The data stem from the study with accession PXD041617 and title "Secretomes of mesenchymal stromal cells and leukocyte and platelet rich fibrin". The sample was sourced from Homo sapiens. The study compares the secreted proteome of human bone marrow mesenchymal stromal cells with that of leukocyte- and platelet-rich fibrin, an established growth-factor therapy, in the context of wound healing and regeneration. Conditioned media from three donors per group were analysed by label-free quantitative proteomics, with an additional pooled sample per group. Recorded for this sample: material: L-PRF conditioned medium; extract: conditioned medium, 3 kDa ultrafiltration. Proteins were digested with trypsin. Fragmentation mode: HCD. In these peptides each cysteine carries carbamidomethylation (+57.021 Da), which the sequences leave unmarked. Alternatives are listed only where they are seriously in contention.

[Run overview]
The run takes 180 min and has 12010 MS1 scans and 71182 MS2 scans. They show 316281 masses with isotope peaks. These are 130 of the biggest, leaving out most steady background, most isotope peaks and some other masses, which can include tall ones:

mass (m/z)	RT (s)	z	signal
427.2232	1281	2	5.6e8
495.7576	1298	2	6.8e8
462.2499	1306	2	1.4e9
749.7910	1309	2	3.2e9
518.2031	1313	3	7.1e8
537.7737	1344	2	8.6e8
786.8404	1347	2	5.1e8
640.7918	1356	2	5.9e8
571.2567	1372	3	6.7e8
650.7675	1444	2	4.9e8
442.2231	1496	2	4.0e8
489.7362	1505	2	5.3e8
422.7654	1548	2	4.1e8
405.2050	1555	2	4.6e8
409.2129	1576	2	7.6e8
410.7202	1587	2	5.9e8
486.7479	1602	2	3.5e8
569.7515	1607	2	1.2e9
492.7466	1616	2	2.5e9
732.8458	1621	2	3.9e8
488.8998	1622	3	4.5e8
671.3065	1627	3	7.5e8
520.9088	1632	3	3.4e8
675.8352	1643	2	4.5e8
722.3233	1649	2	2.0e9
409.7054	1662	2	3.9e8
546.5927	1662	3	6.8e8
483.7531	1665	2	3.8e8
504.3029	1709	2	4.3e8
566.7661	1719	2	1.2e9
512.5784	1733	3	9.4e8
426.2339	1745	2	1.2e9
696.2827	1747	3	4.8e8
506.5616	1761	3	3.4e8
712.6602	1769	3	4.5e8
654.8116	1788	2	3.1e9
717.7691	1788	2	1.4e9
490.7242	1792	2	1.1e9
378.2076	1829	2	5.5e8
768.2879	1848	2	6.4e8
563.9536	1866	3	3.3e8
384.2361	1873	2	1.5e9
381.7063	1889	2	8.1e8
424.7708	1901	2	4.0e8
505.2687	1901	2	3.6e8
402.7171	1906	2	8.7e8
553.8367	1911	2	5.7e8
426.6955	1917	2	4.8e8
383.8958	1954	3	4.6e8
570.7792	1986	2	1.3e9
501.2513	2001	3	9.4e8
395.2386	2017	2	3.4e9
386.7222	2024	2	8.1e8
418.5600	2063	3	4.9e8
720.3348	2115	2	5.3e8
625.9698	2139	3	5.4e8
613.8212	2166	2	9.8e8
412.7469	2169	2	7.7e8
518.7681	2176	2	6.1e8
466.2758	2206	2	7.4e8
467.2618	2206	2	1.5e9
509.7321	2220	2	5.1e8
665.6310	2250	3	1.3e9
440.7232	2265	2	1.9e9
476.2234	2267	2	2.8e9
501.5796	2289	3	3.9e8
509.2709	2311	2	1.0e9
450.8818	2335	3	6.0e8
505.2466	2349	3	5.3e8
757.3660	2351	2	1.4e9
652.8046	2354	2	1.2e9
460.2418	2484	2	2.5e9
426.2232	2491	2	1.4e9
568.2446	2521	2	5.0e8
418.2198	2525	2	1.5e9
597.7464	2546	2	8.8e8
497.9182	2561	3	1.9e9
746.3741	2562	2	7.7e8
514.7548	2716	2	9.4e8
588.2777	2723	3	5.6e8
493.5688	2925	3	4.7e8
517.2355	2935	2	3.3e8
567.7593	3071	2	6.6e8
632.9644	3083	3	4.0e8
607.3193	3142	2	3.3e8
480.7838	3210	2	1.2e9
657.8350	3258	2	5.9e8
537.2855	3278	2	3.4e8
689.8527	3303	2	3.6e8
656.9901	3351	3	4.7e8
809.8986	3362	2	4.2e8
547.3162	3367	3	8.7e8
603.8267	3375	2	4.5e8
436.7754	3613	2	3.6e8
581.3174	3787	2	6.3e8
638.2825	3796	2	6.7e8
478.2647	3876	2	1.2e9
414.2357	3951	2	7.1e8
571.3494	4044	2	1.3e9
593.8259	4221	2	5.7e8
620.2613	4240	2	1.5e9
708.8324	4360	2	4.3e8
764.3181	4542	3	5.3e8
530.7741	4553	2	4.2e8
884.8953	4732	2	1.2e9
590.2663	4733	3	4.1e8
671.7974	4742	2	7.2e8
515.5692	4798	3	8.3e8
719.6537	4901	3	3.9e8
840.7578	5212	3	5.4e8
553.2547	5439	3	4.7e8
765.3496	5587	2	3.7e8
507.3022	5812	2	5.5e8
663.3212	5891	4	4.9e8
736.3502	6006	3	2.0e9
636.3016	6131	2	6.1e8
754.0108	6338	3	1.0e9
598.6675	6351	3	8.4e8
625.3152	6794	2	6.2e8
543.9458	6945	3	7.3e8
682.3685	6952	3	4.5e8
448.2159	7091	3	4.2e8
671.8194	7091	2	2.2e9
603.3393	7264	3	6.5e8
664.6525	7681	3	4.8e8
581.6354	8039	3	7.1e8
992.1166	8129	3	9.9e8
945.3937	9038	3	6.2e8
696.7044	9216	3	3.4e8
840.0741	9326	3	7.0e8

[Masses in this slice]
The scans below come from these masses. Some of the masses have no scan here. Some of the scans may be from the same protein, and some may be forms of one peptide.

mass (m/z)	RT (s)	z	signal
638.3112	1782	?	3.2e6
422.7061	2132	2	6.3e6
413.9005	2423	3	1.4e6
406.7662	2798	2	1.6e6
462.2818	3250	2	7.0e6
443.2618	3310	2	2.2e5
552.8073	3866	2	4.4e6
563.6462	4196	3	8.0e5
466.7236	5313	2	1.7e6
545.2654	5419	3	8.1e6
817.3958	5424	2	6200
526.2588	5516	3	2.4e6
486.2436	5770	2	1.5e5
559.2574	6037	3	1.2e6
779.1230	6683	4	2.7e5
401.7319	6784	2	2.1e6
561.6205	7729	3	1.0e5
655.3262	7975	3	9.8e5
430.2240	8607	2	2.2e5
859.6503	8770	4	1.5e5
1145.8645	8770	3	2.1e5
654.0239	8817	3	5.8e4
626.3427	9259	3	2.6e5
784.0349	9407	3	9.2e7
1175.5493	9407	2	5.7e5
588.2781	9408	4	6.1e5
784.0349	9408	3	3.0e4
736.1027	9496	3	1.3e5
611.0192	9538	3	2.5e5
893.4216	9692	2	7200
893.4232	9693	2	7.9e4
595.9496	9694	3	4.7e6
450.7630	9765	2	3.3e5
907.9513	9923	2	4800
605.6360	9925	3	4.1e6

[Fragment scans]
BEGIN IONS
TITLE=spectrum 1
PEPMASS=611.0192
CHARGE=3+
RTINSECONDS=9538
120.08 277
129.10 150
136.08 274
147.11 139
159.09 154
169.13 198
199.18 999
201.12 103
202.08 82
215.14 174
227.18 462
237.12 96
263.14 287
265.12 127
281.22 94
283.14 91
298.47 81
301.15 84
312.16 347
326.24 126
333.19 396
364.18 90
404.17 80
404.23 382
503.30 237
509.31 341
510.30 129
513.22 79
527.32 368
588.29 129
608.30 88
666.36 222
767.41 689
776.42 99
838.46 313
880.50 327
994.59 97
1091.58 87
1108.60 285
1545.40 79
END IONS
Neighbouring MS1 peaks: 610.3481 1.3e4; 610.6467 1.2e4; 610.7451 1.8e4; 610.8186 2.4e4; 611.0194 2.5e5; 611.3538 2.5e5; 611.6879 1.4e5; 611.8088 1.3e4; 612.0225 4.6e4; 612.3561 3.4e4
Interpreted peaks:
mz,ion
147.11,y1
333.19,y2
404.23,y3
503.30,y4
666.36,y5
767.41,y6
880.50,y7
1108.60,y9
227.18,b2
326.24,b3
527.32,b5
838.46,b8
129.10,y1-H2O
1091.58,y9-NH3
509.31,b5-H2O
510.30,b5-NH3
199.18,a2
215.14,internal-LT
237.12,internal-TY-CO
263.14,internal-YV
265.12,internal-TY
283.14,internal-VSN-H2O
301.15,internal-VSN
312.16,internal-PVD
364.18,internal-TYV
136.08,Imm-Y
159.09,Imm-W
Suggested sequence: LIVSNPVDILTYVAWK (confidence 0.85) or IIVSNPVDILTYVAWK (confidence 0.10)
Leucine and isoleucine cannot be told apart here.

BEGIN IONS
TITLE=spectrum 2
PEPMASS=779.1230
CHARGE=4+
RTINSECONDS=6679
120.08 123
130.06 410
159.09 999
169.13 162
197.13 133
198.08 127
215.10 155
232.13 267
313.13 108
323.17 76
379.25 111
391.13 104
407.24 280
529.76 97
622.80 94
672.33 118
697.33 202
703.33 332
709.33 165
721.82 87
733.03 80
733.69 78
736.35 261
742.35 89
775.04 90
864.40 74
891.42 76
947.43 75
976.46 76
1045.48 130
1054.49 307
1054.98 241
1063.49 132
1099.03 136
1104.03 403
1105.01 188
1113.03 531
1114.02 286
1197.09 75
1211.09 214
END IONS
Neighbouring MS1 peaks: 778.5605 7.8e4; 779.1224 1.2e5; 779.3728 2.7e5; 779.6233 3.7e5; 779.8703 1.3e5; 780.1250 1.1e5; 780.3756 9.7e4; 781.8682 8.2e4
Interpreted peaks:
mz,ion
232.13,y2
407.24,b4
529.76,b10^2+
622.80,b11^2+
672.33,b12^2+
976.46,b18^2+
1063.49,b20^2+
709.33,b20^3+
1113.03,b21^2+
742.35,b21^3+
1211.09,b23^2+
215.10,y2-NH3
1054.49,b20-H2O^2+
1104.03,b21-H2O^2+
379.25,a4
169.13,internal-VP-CO
197.13,internal-VP
159.09,Imm-W
Suggested sequence: LGVHPLSCHGWVLGEHGDSSVPVWSGMNV (confidence 0.90)

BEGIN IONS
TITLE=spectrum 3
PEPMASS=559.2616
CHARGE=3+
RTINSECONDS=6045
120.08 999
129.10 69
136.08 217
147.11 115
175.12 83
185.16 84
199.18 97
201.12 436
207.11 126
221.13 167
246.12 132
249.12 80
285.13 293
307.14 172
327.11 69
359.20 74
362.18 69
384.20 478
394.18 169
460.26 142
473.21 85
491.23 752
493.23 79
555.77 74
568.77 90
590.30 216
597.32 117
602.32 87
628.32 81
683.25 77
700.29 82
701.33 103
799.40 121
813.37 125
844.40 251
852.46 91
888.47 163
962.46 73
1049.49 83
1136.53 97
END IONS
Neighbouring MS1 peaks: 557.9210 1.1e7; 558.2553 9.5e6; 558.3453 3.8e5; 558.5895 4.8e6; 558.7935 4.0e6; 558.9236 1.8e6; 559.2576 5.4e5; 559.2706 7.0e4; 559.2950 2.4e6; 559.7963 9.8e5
Interpreted peaks:
mz,ion
175.12,y1
460.26,y3
597.32,y4
799.40,y6
962.46,y7
1049.49,y8
1136.53,y9
568.77,y9^2+
473.21,y7-NH3^2+
120.08,Imm-F
136.08,Imm-Y
Suggested sequence: SGFTFSSYAMHWVR (confidence 0.99)

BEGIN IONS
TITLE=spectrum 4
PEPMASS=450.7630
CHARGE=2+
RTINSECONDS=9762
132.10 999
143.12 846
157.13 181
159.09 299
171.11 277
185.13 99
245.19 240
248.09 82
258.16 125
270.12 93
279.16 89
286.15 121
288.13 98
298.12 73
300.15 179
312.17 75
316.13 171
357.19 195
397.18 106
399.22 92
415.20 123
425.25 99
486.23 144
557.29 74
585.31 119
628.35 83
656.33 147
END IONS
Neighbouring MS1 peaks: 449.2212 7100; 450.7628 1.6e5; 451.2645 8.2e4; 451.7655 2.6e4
Interpreted peaks:
mz,ion
132.10,y1
245.19,y2
171.11,b2
300.15,b3
486.23,b4
656.33,b6
143.12,a2
628.35,a6
288.13,internal-EW-CO
298.12,internal-EW-H2O
316.13,internal-EW
357.19,internal-WIG
159.09,Imm-W
Suggested sequence: GLEWIGII (confidence 0.95)

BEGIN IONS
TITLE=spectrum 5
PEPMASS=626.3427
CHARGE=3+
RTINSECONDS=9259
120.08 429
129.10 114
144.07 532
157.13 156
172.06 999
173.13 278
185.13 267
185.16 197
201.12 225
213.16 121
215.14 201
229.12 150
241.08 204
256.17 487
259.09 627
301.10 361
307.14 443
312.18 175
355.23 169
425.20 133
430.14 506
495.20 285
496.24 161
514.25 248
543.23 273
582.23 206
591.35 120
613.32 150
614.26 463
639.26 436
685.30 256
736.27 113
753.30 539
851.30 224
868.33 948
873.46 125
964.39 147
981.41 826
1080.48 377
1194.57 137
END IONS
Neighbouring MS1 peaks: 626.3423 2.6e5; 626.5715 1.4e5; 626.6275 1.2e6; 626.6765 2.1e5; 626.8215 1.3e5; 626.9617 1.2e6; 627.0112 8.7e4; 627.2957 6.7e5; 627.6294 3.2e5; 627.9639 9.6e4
Interpreted peaks:
mz,ion
591.35,y5
201.12,b2
129.10,y1-H2O
173.13,a2
Suggested sequence: TVVGVGAVGMACAISILMK (confidence 0.50)

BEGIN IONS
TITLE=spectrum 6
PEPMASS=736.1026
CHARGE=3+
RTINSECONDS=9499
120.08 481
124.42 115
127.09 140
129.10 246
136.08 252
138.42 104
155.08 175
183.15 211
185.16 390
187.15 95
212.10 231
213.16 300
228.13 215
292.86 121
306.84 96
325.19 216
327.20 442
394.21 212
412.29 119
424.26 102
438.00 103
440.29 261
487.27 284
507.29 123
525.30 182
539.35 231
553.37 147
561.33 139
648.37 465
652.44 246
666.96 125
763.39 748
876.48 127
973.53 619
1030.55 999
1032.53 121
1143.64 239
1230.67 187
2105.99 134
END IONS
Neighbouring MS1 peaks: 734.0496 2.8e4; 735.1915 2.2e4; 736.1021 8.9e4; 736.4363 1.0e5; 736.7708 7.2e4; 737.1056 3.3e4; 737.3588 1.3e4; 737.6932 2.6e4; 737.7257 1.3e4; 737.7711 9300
Interpreted peaks:
mz,ion
561.33,y5
648.37,y6
763.39,y7
876.48,y8
973.53,y9
487.27,y9^2+
1030.55,y10
1143.64,y11
1230.67,y12
213.16,b2
327.20,b3
440.29,b4
539.35,b5
652.44,b6
185.16,a2
412.29,a4
127.09,internal-GP-CO
155.08,internal-GP
212.10,internal-PN
228.13,internal-LN
325.19,internal-LPN
525.30,internal-PNLSL
Suggested sequence: VLNLVLPNLSLGPIDSSVLSR (confidence 0.90)

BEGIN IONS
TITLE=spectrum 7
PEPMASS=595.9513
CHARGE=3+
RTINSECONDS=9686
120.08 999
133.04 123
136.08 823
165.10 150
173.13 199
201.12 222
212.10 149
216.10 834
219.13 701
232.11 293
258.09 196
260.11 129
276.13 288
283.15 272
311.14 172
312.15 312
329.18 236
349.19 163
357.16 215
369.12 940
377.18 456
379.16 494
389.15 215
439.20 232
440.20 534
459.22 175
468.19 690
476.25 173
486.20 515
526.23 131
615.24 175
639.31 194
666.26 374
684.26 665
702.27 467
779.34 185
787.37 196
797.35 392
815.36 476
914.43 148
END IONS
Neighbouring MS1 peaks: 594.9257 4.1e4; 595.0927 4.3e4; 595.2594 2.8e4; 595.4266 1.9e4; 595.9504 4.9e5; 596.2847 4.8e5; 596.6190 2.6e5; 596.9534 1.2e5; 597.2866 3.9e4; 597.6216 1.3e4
Interpreted peaks:
mz,ion
219.13,y2
486.20,b4
615.24,b5
702.27,b6
815.36,b7
914.43,b8
201.12,y2-H2O
329.18,y3-H2O
476.25,y4-H2O
639.31,y5-H2O
369.12,b3-H2O
468.19,b4-H2O
684.26,b6-H2O
797.35,b7-H2O
216.10,internal-SQ
232.11,internal-CV-CO
258.09,internal-PC
260.11,internal-CV
276.13,internal-FQ
283.15,internal-YF-CO
311.14,internal-YF
357.16,internal-PCV
377.18,internal-FQT
379.16,internal-SQY
389.15,internal-CVE
439.20,internal-QYF
526.23,internal-SQYF
120.08,Imm-F
133.04,Imm-C(cam)
136.08,Imm-Y
Suggested sequence: EPCVESLVSQYFQTV (confidence 0.90)

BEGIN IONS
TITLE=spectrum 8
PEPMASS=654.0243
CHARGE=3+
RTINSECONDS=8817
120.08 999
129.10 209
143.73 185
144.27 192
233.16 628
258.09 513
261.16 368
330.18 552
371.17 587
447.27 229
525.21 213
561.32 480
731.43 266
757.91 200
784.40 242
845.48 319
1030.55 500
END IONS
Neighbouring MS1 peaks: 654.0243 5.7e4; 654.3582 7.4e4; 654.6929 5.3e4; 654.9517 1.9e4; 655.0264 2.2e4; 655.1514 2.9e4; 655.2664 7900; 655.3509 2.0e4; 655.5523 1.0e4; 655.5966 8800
Interpreted peaks:
mz,ion
561.32,y5
731.43,y7
845.48,y8
1030.55,y10
261.16,b2
447.27,b4
129.10,y1-H2O
330.18,b3-H2O
233.16,a2
258.09,internal-PC
371.17,internal-PCI
120.08,Imm-F
Suggested sequence: FLSVPCILGQNGISDLVK (confidence 0.90)

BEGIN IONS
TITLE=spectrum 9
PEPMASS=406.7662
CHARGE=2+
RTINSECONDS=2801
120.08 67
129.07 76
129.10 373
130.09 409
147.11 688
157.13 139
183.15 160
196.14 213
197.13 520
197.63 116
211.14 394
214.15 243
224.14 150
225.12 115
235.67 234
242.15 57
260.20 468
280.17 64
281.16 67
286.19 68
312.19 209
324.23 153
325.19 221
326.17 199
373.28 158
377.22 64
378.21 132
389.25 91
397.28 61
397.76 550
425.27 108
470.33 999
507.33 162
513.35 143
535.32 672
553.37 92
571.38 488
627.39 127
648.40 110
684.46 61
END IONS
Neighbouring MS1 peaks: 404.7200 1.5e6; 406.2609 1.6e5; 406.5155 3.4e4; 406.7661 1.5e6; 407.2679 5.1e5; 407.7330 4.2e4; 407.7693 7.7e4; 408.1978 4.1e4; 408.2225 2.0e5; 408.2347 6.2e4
Interpreted peaks:
mz,ion
147.11,y1
260.20,y2
373.28,y3
470.33,y4
235.67,y4^2+
571.38,y5
286.19,y5^2+
684.46,y6
242.15,b2
129.10,y1-H2O
130.09,y1-NH3
553.37,y5-H2O
224.14,b2-H2O
225.12,b2-NH3
325.19,b3-H2O
326.17,b3-NH3
535.32,b5-H2O
648.40,b6-H2O
214.15,a2
397.76,precursor-H2O^2+
183.15,internal-PL-CO
211.14,internal-PL
312.19,internal-LTP
324.23,internal-PLI
425.27,internal-LTPL
Suggested sequence: QLTPLIK (confidence 0.99)

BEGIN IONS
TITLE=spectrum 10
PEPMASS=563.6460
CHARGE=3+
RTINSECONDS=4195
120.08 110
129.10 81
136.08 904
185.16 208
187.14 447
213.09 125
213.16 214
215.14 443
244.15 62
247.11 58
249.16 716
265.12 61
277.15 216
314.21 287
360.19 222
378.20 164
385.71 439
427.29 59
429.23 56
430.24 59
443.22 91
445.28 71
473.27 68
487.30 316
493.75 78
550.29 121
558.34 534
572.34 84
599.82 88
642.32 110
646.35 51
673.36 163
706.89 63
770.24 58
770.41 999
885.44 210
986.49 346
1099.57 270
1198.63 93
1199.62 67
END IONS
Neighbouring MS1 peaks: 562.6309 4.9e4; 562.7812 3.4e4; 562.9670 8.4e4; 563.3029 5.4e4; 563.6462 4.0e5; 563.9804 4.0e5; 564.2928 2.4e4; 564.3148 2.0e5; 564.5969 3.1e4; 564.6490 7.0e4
Interpreted peaks:
mz,ion
487.30,y4
244.15,y4^2+
558.34,y5
673.36,y6
770.41,y7
385.71,y7^2+
885.44,y8
443.22,y8^2+
986.49,y9
493.75,y9^2+
1099.57,y10
550.29,y10^2+
1198.63,y11
599.82,y11^2+
706.89,y13^2+
277.15,b2
378.20,b3
129.10,y1-H2O
360.19,b3-H2O
473.27,b4-H2O
572.34,b5-H2O
249.16,a2
185.16,internal-LV-CO
187.14,internal-TL-CO
213.09,internal-DP
213.16,internal-LV
215.14,internal-TL
247.11,internal-YT-H2O
265.12,internal-YT
314.21,internal-TLV
427.29,internal-TLVL
429.23,internal-VLTD
136.08,Imm-Y
Suggested sequence: LYTLVLTDPDAPSRK (confidence 0.99)

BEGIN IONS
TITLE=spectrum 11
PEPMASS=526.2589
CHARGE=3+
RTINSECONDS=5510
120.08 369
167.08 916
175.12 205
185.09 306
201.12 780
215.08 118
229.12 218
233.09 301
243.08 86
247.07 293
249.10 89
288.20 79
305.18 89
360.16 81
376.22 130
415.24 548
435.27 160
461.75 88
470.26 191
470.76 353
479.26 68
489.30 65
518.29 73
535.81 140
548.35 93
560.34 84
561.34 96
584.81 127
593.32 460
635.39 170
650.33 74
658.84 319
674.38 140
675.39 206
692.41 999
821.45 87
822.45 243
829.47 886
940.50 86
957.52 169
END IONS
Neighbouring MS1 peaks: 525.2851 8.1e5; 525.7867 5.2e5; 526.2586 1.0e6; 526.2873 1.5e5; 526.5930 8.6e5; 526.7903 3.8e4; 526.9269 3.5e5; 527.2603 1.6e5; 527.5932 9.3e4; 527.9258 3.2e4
Interpreted peaks:
mz,ion
175.12,y1
288.20,y2
435.27,y3
548.35,y4
635.39,y5
692.41,y6
829.47,y7
415.24,y7^2+
957.52,y8
479.26,y8^2+
535.81,y9^2+
593.32,y10^2+
658.84,y11^2+
675.39,y6-NH3
940.50,y8-NH3
470.26,y8-H2O^2+
470.76,y8-NH3^2+
584.81,y10-NH3^2+
650.33,y11-NH3^2+
243.08,b2-H2O
233.09,a2
201.12,internal-SL
229.12,internal-DL
247.07,internal-MD
360.16,internal-MDL
120.08,Imm-F
Suggested sequence: EMMDLQHGSLFLR (confidence 0.99)

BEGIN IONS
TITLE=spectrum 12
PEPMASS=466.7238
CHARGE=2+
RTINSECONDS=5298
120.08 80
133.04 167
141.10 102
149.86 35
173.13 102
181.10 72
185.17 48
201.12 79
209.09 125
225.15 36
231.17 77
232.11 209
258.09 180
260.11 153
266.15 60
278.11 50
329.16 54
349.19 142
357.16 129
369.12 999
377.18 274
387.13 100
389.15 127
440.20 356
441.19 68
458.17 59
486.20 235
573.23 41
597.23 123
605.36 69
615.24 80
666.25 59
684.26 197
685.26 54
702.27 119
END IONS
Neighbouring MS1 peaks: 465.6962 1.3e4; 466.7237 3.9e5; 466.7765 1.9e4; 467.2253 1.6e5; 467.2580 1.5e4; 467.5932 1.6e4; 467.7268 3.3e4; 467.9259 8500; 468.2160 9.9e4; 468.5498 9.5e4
Relative to scan 7, this peptide measures about 853.40 Da lighter. The peaks in common include that scan's b4, b5 and b6.
Interpreted peaks:
mz,ion
231.17,y2
387.13,b3
486.20,b4
615.24,b5
702.27,b6
209.09,b2-H2O
369.12,b3-H2O
597.23,b5-H2O
684.26,b6-H2O
173.13,internal-SL-CO
201.12,internal-SL
232.11,internal-CV-CO
258.09,internal-PC
260.11,internal-CV
357.16,internal-PCV
389.15,internal-CVE
573.23,internal-PCVES
133.04,Imm-C(cam)
Suggested sequence: EPCVESLV (confidence 0.95)

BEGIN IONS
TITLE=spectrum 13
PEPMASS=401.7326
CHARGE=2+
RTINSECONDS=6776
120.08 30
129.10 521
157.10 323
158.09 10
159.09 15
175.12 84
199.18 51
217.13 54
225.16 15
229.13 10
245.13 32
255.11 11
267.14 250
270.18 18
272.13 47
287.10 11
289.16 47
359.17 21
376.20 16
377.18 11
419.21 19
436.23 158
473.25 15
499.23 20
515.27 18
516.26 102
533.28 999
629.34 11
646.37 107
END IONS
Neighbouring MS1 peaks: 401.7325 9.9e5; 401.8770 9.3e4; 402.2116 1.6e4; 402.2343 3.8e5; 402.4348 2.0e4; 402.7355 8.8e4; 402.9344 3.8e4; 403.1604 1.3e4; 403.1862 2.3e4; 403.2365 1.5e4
Interpreted peaks:
mz,ion
175.12,y1
533.28,y4
267.14,y4^2+
646.37,y5
157.10,b2
270.18,b3
158.09,y1-NH3
515.27,y4-H2O
516.26,y4-NH3
629.34,y5-NH3
129.10,a2
359.17,internal-T[Dehydrated]QF
120.08,Imm-F
Suggested sequence: GVLT[Dehydrated]QFR (confidence 0.85)

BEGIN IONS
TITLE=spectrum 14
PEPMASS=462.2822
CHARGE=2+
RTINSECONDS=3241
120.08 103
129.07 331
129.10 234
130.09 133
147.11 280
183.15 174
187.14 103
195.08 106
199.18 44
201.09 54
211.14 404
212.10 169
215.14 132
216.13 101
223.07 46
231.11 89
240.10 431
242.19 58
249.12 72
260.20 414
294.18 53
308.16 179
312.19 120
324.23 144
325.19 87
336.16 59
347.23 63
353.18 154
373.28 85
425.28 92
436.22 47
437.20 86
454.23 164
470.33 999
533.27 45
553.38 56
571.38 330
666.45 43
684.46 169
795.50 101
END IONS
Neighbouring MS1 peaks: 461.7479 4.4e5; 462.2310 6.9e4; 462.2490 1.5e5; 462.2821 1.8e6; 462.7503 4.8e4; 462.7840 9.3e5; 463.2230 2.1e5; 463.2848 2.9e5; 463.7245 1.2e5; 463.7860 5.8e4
Against scan 9, the neutral mass is about 111.03 Da heavier. Recurring here: that scan's y1, y2, y3, y4, y5 and y6. Shifted by that mass: scan 9's b2 to 353.18 (b3 here).
Interpreted peaks:
mz,ion
147.11,y1
260.20,y2
373.28,y3
470.33,y4
571.38,y5
684.46,y6
240.10,b2
353.18,b3
454.23,b4
129.10,y1-H2O
130.09,y1-NH3
242.19,y2-H2O
553.38,y5-H2O
666.45,y6-H2O
795.50,y7-NH3
223.07,b2-NH3
336.16,b3-NH3
436.22,b4-H2O
437.20,b4-NH3
533.27,b5-H2O
212.10,a2
325.19,a3
183.15,internal-PL-CO
187.14,internal-LT-CO
211.14,internal-PL
215.14,internal-LT
294.18,internal-LTP-H2O
312.19,internal-LTP
324.23,internal-PLI
425.28,internal-LTPL
Suggested sequence: [Glu->pyro-Glu]-EQLTPLIK (confidence 0.75)

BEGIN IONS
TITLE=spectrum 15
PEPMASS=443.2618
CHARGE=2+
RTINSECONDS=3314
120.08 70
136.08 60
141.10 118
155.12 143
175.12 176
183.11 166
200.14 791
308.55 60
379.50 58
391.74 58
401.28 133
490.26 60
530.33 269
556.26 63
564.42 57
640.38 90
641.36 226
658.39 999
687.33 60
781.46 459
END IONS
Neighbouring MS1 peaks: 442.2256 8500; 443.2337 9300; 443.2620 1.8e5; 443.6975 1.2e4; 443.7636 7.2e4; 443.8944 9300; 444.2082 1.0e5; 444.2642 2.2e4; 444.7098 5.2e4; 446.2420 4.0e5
Interpreted peaks:
mz,ion
175.12,y1
401.28,y3
530.33,y4
658.39,y5
640.38,y5-H2O
641.36,y5-NH3
200.14,a2
Suggested sequence: NIQELLR (confidence 0.45) or NIQELIR (confidence 0.45)
Leucine and isoleucine cannot be told apart here.

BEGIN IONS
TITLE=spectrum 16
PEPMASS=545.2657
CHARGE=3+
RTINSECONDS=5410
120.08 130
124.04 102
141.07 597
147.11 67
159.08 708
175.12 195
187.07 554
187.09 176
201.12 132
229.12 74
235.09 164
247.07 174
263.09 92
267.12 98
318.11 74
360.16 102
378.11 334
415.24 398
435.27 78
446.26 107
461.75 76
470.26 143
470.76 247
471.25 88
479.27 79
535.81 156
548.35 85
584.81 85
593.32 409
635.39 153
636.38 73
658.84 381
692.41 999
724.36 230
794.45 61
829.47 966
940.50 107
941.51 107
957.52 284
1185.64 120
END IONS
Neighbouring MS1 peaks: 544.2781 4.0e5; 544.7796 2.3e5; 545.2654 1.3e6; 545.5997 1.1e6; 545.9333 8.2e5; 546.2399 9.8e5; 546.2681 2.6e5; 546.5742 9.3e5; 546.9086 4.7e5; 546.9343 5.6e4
Compared with scan 11, the neutral mass is about 57.02 Da heavier. Recurring here: that scan's y6, y7, y7^2+, y8, y8^2+, y9^2+, y10^2+ and y11^2+.
Interpreted peaks:
mz,ion
175.12,y1
435.27,y3
548.35,y4
635.39,y5
692.41,y6
829.47,y7
415.24,y7^2+
957.52,y8
479.27,y8^2+
535.81,y9^2+
1185.64,y10
593.32,y10^2+
658.84,y11^2+
724.36,y12^2+
187.07,b2
318.11,b3
940.50,y8-NH3
470.26,y8-H2O^2+
470.76,y8-NH3^2+
584.81,y10-NH3^2+
159.08,a2
201.12,internal-SL
229.12,internal-DL
235.09,internal-MM-CO
247.07,internal-MD
263.09,internal-MM
360.16,internal-MDL
378.11,internal-MMD
120.08,Imm-F
Suggested sequence: GEMMDLQHGSLFLR (confidence 0.99)

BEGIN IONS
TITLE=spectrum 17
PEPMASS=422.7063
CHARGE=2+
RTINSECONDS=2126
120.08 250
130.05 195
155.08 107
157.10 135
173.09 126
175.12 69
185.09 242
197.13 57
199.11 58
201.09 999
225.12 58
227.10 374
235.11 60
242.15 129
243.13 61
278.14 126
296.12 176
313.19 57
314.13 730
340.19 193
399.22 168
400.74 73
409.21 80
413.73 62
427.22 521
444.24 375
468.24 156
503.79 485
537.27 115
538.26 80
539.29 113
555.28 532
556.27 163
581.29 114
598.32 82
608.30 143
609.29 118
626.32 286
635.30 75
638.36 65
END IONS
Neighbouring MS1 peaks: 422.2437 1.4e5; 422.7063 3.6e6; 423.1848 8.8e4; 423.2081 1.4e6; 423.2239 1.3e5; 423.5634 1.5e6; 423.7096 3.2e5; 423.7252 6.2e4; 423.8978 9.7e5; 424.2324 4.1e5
Interpreted peaks:
mz,ion
185.09,b2
314.13,b3
427.22,b4
555.28,b5
626.32,b6
201.09,y2-H2O
296.12,b3-H2O
409.21,b4-H2O
537.27,b5-H2O
608.30,b6-H2O
609.29,b6-NH3
157.10,a2
399.22,a4
598.32,a6
199.11,internal-PE-CO
225.12,internal-EL-H2O
227.10,internal-PE
242.15,internal-LQ
243.13,internal-EL
313.19,internal-LQA
340.19,internal-PEL
468.24,internal-PELQ
Suggested sequence: SPELQAEA (confidence 0.95)

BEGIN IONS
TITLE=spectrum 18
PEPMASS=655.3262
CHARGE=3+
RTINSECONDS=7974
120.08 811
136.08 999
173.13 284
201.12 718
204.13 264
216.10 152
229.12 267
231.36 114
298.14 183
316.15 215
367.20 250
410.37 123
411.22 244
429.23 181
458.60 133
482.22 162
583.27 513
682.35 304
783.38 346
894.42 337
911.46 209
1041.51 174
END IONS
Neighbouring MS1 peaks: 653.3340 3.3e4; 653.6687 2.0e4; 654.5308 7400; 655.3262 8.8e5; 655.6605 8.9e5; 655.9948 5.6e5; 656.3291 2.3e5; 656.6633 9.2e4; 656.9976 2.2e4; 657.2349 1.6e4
Interpreted peaks:
mz,ion
204.13,y2
367.20,y3
482.22,y4
583.27,y5
682.35,y6
783.38,y7
911.46,y8
229.12,b2
316.15,b3
429.23,b4
894.42,y8-NH3
298.14,b3-H2O
411.22,b4-H2O
201.12,a2
216.10,internal-SQ
120.08,Imm-F
136.08,Imm-Y
Suggested sequence: VESLVSQYFQTVTDYGK (confidence 0.99)

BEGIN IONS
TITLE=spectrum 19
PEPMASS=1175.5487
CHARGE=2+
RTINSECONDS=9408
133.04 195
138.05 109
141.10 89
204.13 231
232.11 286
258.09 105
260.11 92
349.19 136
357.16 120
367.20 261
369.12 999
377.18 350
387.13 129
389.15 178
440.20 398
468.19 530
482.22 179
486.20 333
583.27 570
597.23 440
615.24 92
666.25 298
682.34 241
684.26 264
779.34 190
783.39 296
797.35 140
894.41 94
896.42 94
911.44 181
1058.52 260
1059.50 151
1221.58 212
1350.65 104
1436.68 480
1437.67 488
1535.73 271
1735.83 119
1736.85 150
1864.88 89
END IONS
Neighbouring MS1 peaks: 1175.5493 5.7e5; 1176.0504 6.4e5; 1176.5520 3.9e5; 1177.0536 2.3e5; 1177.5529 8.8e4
Compared with scan 18, the neutral mass is about 386.13 Da heavier. Shared peaks include that scan's y2, y3, y4, y5, y6, y7 and y8. Moved by the same mass: scan 18's b2 to 615.24 (b5 here).
Interpreted peaks:
mz,ion
204.13,y2
367.20,y3
482.22,y4
583.27,y5
682.34,y6
783.39,y7
911.44,y8
1058.52,y9
1221.58,y10
1436.68,y12
1535.73,y13
1735.83,y15
1864.88,y16
387.13,b3
486.20,b4
615.24,b5
349.19,y3-H2O
894.41,y8-NH3
369.12,b3-H2O
468.19,b4-H2O
597.23,b5-H2O
684.26,b6-H2O
797.35,b7-H2O
896.42,b8-H2O
232.11,internal-CV-CO
258.09,internal-PC
260.11,internal-CV
357.16,internal-PCV
377.18,internal-FQT
389.15,internal-CVE
133.04,Imm-C(cam)
1437.67,y12 13C
1736.85,y15 13C
Suggested sequence: EPCVESLVSQYFQTVTDYGK (confidence 0.99)

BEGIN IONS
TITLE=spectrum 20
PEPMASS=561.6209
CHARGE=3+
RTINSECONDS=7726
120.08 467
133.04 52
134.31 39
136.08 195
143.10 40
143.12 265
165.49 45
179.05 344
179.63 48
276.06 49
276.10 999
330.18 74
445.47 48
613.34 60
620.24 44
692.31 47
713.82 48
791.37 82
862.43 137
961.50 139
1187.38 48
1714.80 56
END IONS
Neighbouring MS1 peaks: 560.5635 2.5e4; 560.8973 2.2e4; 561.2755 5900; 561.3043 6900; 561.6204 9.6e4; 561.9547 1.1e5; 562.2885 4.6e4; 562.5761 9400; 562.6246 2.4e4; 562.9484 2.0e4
Interpreted peaks:
mz,ion
179.05,y1
276.10,y2
862.43,b8
961.50,b9
143.12,a2
120.08,Imm-F
133.04,Imm-C(cam)
136.08,Imm-Y
Suggested sequence: GLYGIKDDVFLSVPC (confidence 0.90)

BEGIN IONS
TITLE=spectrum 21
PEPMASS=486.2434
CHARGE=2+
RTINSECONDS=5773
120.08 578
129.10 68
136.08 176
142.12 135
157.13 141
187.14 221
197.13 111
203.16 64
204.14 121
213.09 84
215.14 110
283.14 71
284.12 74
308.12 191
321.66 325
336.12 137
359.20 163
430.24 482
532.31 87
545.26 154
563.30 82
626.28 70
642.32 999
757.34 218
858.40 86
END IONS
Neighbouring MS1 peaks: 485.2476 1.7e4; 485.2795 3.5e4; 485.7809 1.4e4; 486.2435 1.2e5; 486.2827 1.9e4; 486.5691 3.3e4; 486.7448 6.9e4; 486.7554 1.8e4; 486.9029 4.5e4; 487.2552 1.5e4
Interpreted peaks:
mz,ion
359.20,y3
430.24,y4
545.26,y5
642.32,y6
321.66,y6^2+
757.34,y7
858.40,y8
215.14,b2
197.13,b2-H2O
187.14,a2
213.09,internal-DP
284.12,internal-PDA
Suggested sequence: LTDPDAPSR (confidence 0.99)

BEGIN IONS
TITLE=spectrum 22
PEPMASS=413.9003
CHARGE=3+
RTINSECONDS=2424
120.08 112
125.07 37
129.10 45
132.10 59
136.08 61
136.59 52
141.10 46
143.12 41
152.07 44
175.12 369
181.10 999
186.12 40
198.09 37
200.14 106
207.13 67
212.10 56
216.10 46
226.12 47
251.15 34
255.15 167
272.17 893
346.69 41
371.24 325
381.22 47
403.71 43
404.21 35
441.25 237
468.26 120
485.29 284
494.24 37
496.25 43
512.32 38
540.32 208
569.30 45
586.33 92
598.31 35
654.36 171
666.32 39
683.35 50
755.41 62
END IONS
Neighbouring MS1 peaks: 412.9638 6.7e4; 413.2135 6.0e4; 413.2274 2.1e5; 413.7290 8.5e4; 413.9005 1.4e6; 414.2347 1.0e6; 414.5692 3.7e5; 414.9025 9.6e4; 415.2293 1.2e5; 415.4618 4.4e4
Interpreted peaks:
mz,ion
175.12,y1
272.17,y2
136.59,y2^2+
371.24,y3
186.12,y3^2+
485.29,y4
755.41,b7
255.15,y2-NH3
468.26,y4-NH3
Suggested sequence: M[Oxidation]GNIIPLNVPR (confidence 0.90)

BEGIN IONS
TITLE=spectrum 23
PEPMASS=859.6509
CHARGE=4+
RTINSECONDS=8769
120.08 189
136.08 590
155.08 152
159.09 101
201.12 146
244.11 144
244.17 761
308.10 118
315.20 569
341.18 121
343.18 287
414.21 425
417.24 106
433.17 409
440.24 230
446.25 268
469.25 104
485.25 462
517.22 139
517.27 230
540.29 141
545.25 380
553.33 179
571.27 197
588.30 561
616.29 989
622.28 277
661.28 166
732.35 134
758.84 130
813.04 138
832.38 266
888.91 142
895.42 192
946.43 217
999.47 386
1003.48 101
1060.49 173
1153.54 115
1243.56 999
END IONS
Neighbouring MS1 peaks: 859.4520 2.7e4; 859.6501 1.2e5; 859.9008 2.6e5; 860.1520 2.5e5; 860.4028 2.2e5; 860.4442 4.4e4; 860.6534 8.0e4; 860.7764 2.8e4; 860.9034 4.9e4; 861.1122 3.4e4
Interpreted peaks:
mz,ion
417.24,y3
732.35,y6
895.42,y7
1243.56,y10
622.28,y10^2+
758.84,y12^2+
832.38,y13^2+
888.91,y14^2+
946.43,y15^2+
1060.49,y17^2+
813.04,y20^3+
341.18,b4
440.24,b5
553.33,b6
999.47,b10
1153.54,b12
155.08,internal-PG
201.12,internal-IS
308.10,internal-FC
433.17,internal-PGYD
661.28,internal-PGYDLD
120.08,Imm-F
136.08,Imm-Y
Suggested sequence: SPGVVISDDEPGYDLDLFCIPNHYAEDLER (confidence 0.90)

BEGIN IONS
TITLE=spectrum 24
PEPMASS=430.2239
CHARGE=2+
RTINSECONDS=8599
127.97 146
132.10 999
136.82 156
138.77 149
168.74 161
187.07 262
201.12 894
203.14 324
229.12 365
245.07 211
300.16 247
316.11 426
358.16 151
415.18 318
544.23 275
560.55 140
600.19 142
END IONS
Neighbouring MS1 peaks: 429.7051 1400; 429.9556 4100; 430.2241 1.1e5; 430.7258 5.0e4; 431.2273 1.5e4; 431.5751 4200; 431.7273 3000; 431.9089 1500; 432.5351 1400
Interpreted peaks:
mz,ion
132.10,y1
203.14,y2
229.12,b2
300.16,b3
415.18,b4
544.23,b5
201.12,a2
187.07,internal-AD
316.11,internal-ADE
358.16,internal-DEL
Suggested sequence: DLADELAL (confidence 0.99)

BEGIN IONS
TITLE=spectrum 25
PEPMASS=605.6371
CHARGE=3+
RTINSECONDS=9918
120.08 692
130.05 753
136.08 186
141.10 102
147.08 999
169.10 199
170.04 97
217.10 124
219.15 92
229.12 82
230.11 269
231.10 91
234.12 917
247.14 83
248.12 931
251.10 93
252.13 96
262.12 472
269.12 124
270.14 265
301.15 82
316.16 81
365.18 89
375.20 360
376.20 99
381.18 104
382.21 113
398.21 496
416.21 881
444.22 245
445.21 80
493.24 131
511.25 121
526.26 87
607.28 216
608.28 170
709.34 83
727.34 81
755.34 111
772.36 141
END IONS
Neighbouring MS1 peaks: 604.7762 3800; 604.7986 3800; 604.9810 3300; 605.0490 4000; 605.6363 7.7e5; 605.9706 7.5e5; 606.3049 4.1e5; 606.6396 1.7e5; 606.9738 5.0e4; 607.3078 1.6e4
Interpreted peaks:
mz,ion
147.08,y1
248.12,y2
416.21,y4
262.12,b2
375.20,b3
772.36,b6
130.05,y1-NH3
230.11,y2-H2O
231.10,y2-NH3
301.15,y3-H2O
526.26,y5-H2O
444.22,b4-H2O
607.28,b5-H2O
608.28,b5-NH3
755.34,b6-NH3
234.12,a2
141.10,internal-PA-CO
169.10,internal-PA
219.15,internal-FV-CO
229.12,internal-VE
247.14,internal-FV
251.10,internal-SY
252.13,internal-PAT-H2O
270.14,internal-PAT
511.25,internal-FLSY
120.08,Imm-F
136.08,Imm-Y
Suggested sequence: NFLSYFVELGTQPATQ (confidence 0.90)

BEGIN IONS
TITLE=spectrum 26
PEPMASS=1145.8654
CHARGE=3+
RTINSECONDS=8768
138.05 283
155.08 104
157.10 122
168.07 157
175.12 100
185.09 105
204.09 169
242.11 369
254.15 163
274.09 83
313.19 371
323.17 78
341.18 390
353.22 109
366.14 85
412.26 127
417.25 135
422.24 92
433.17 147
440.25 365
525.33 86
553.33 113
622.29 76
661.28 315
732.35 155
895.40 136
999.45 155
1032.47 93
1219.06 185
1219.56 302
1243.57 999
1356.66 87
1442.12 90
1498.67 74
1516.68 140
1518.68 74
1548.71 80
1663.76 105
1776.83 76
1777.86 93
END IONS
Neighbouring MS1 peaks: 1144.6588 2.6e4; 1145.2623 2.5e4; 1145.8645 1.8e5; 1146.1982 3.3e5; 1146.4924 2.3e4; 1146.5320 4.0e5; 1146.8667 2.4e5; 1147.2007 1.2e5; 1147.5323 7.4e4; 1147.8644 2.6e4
The same neutral mass as scan 23, in a different charge state and at about the same time. Shared peaks include scan 23's b5, b6, b10, y3, y6, y7, y10 and y10^2+.
Interpreted peaks:
mz,ion
175.12,y1
417.25,y3
732.35,y6
895.40,y7
1032.47,y8
1243.57,y10
622.29,y10^2+
1356.66,y11
1516.68,y12
1663.76,y13
1776.83,y14
1219.06,y20^2+
1442.12,y24^2+
1498.67,y25^2+
185.09,b2
242.11,b3
341.18,b4
440.25,b5
553.33,b6
999.45,b10
323.17,b4-H2O
422.24,b5-H2O
157.10,a2
313.19,a4
412.26,a5
155.08,internal-PG
254.15,internal-PGV
353.22,internal-PGVV
433.17,internal-PGYD
661.28,internal-PGYDLD
1219.56,y20^2+ 13C
Suggested sequence: SPGVVISDDEPGYDLDLFCIPNHYAEDLER (confidence 0.99)

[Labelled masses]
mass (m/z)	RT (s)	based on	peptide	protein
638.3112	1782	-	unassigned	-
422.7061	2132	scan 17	SPELQAEA	APOA2
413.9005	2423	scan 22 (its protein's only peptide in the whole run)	M[Oxidation]GNIIPLNVPR	CYP2J2 (rests on one peptide)
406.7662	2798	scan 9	QLTPLIK	APOA2
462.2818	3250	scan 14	[Glu->pyro-Glu]-EQLTPLIK (uncertain)	APOA2, if the peptide is right
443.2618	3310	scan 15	NIQELLR (I or L uncertain)	GIT2 (or a close relative)
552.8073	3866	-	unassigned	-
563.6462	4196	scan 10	LYTLVLTDPDAPSRK	PEBP1
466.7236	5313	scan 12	EPCVESLV	APOA2
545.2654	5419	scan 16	GEMMDLQHGSLFLR	LDHA
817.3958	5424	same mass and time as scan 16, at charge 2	GEMMDLQHGSLFLR	LDHA
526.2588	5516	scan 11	EMMDLQHGSLFLR	LDHA
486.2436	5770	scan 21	LTDPDAPSR	PEBP1
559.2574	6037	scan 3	SGFTFSSYAMHWVR	IGHV3-30-3 (or a close relative)
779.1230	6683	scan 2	LGVHPLSCHGWVLGEHGDSSVPVWSGMNV	LDHA
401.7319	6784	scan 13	GVLT[Dehydrated]QFR	UBE2O
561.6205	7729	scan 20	GLYGIKDDVFLSVPC	LDHA
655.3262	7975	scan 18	VESLVSQYFQTVTDYGK	APOA2
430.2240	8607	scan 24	DLADELAL	LDHA (or a close relative)
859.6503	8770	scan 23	SPGVVISDDEPGYDLDLFCIPNHYAEDLER	HPRT1
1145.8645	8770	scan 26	SPGVVISDDEPGYDLDLFCIPNHYAEDLER	HPRT1
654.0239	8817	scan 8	FLSVPCILGQNGISDLVK	LDHA
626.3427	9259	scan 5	TVVGVGAVGMACAISILMK (uncertain)	LDHA, if the peptide is right
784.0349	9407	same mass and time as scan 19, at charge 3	EPCVESLVSQYFQTVTDYGK	APOA2
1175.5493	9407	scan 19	EPCVESLVSQYFQTVTDYGK	APOA2
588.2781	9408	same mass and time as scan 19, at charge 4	EPCVESLVSQYFQTVTDYGK	APOA2
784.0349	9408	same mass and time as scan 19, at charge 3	EPCVESLVSQYFQTVTDYGK	APOA2
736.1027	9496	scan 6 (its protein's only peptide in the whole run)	VLNLVLPNLSLGPIDSSVLSR	MGLL (rests on one peptide)
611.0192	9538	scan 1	LIVSNPVDILTYVAWK	LDHA (or a close relative)
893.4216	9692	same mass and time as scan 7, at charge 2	EPCVESLVSQYFQTV	APOA2
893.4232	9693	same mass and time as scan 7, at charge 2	EPCVESLVSQYFQTV	APOA2
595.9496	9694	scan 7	EPCVESLVSQYFQTV	APOA2
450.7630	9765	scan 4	GLEWIGII	-
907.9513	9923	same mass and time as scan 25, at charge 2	NFLSYFVELGTQPATQ	APOA2
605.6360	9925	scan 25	NFLSYFVELGTQPATQ	APOA2

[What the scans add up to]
- Scans 1, 2, 8, 11, 16, 20 and 24: 7 peptides of L-lactate dehydrogenase A chain (LDHA, P00338). These scans cover residues 43-50, 60-73, 134-149, 178-206 and 279-305 of its 332 residues. 2 of the peptides could also come from a close relative. Scan 5 may belong here too.
- Scans 7, 9, 12, 17, 18, 19 and 25: 7 peptides of Apolipoprotein A-II (APOA2, P02652). These scans cover residues 27-46, 54-61, 71-77 and 85-100 of its 100 residues. Scan 14 may belong here too.
- Scans 10 and 21: 2 peptides of Phosphatidylethanolamine-binding protein 1 (PEBP1, P30086). These scans cover residues 63-77 of its 187 residues.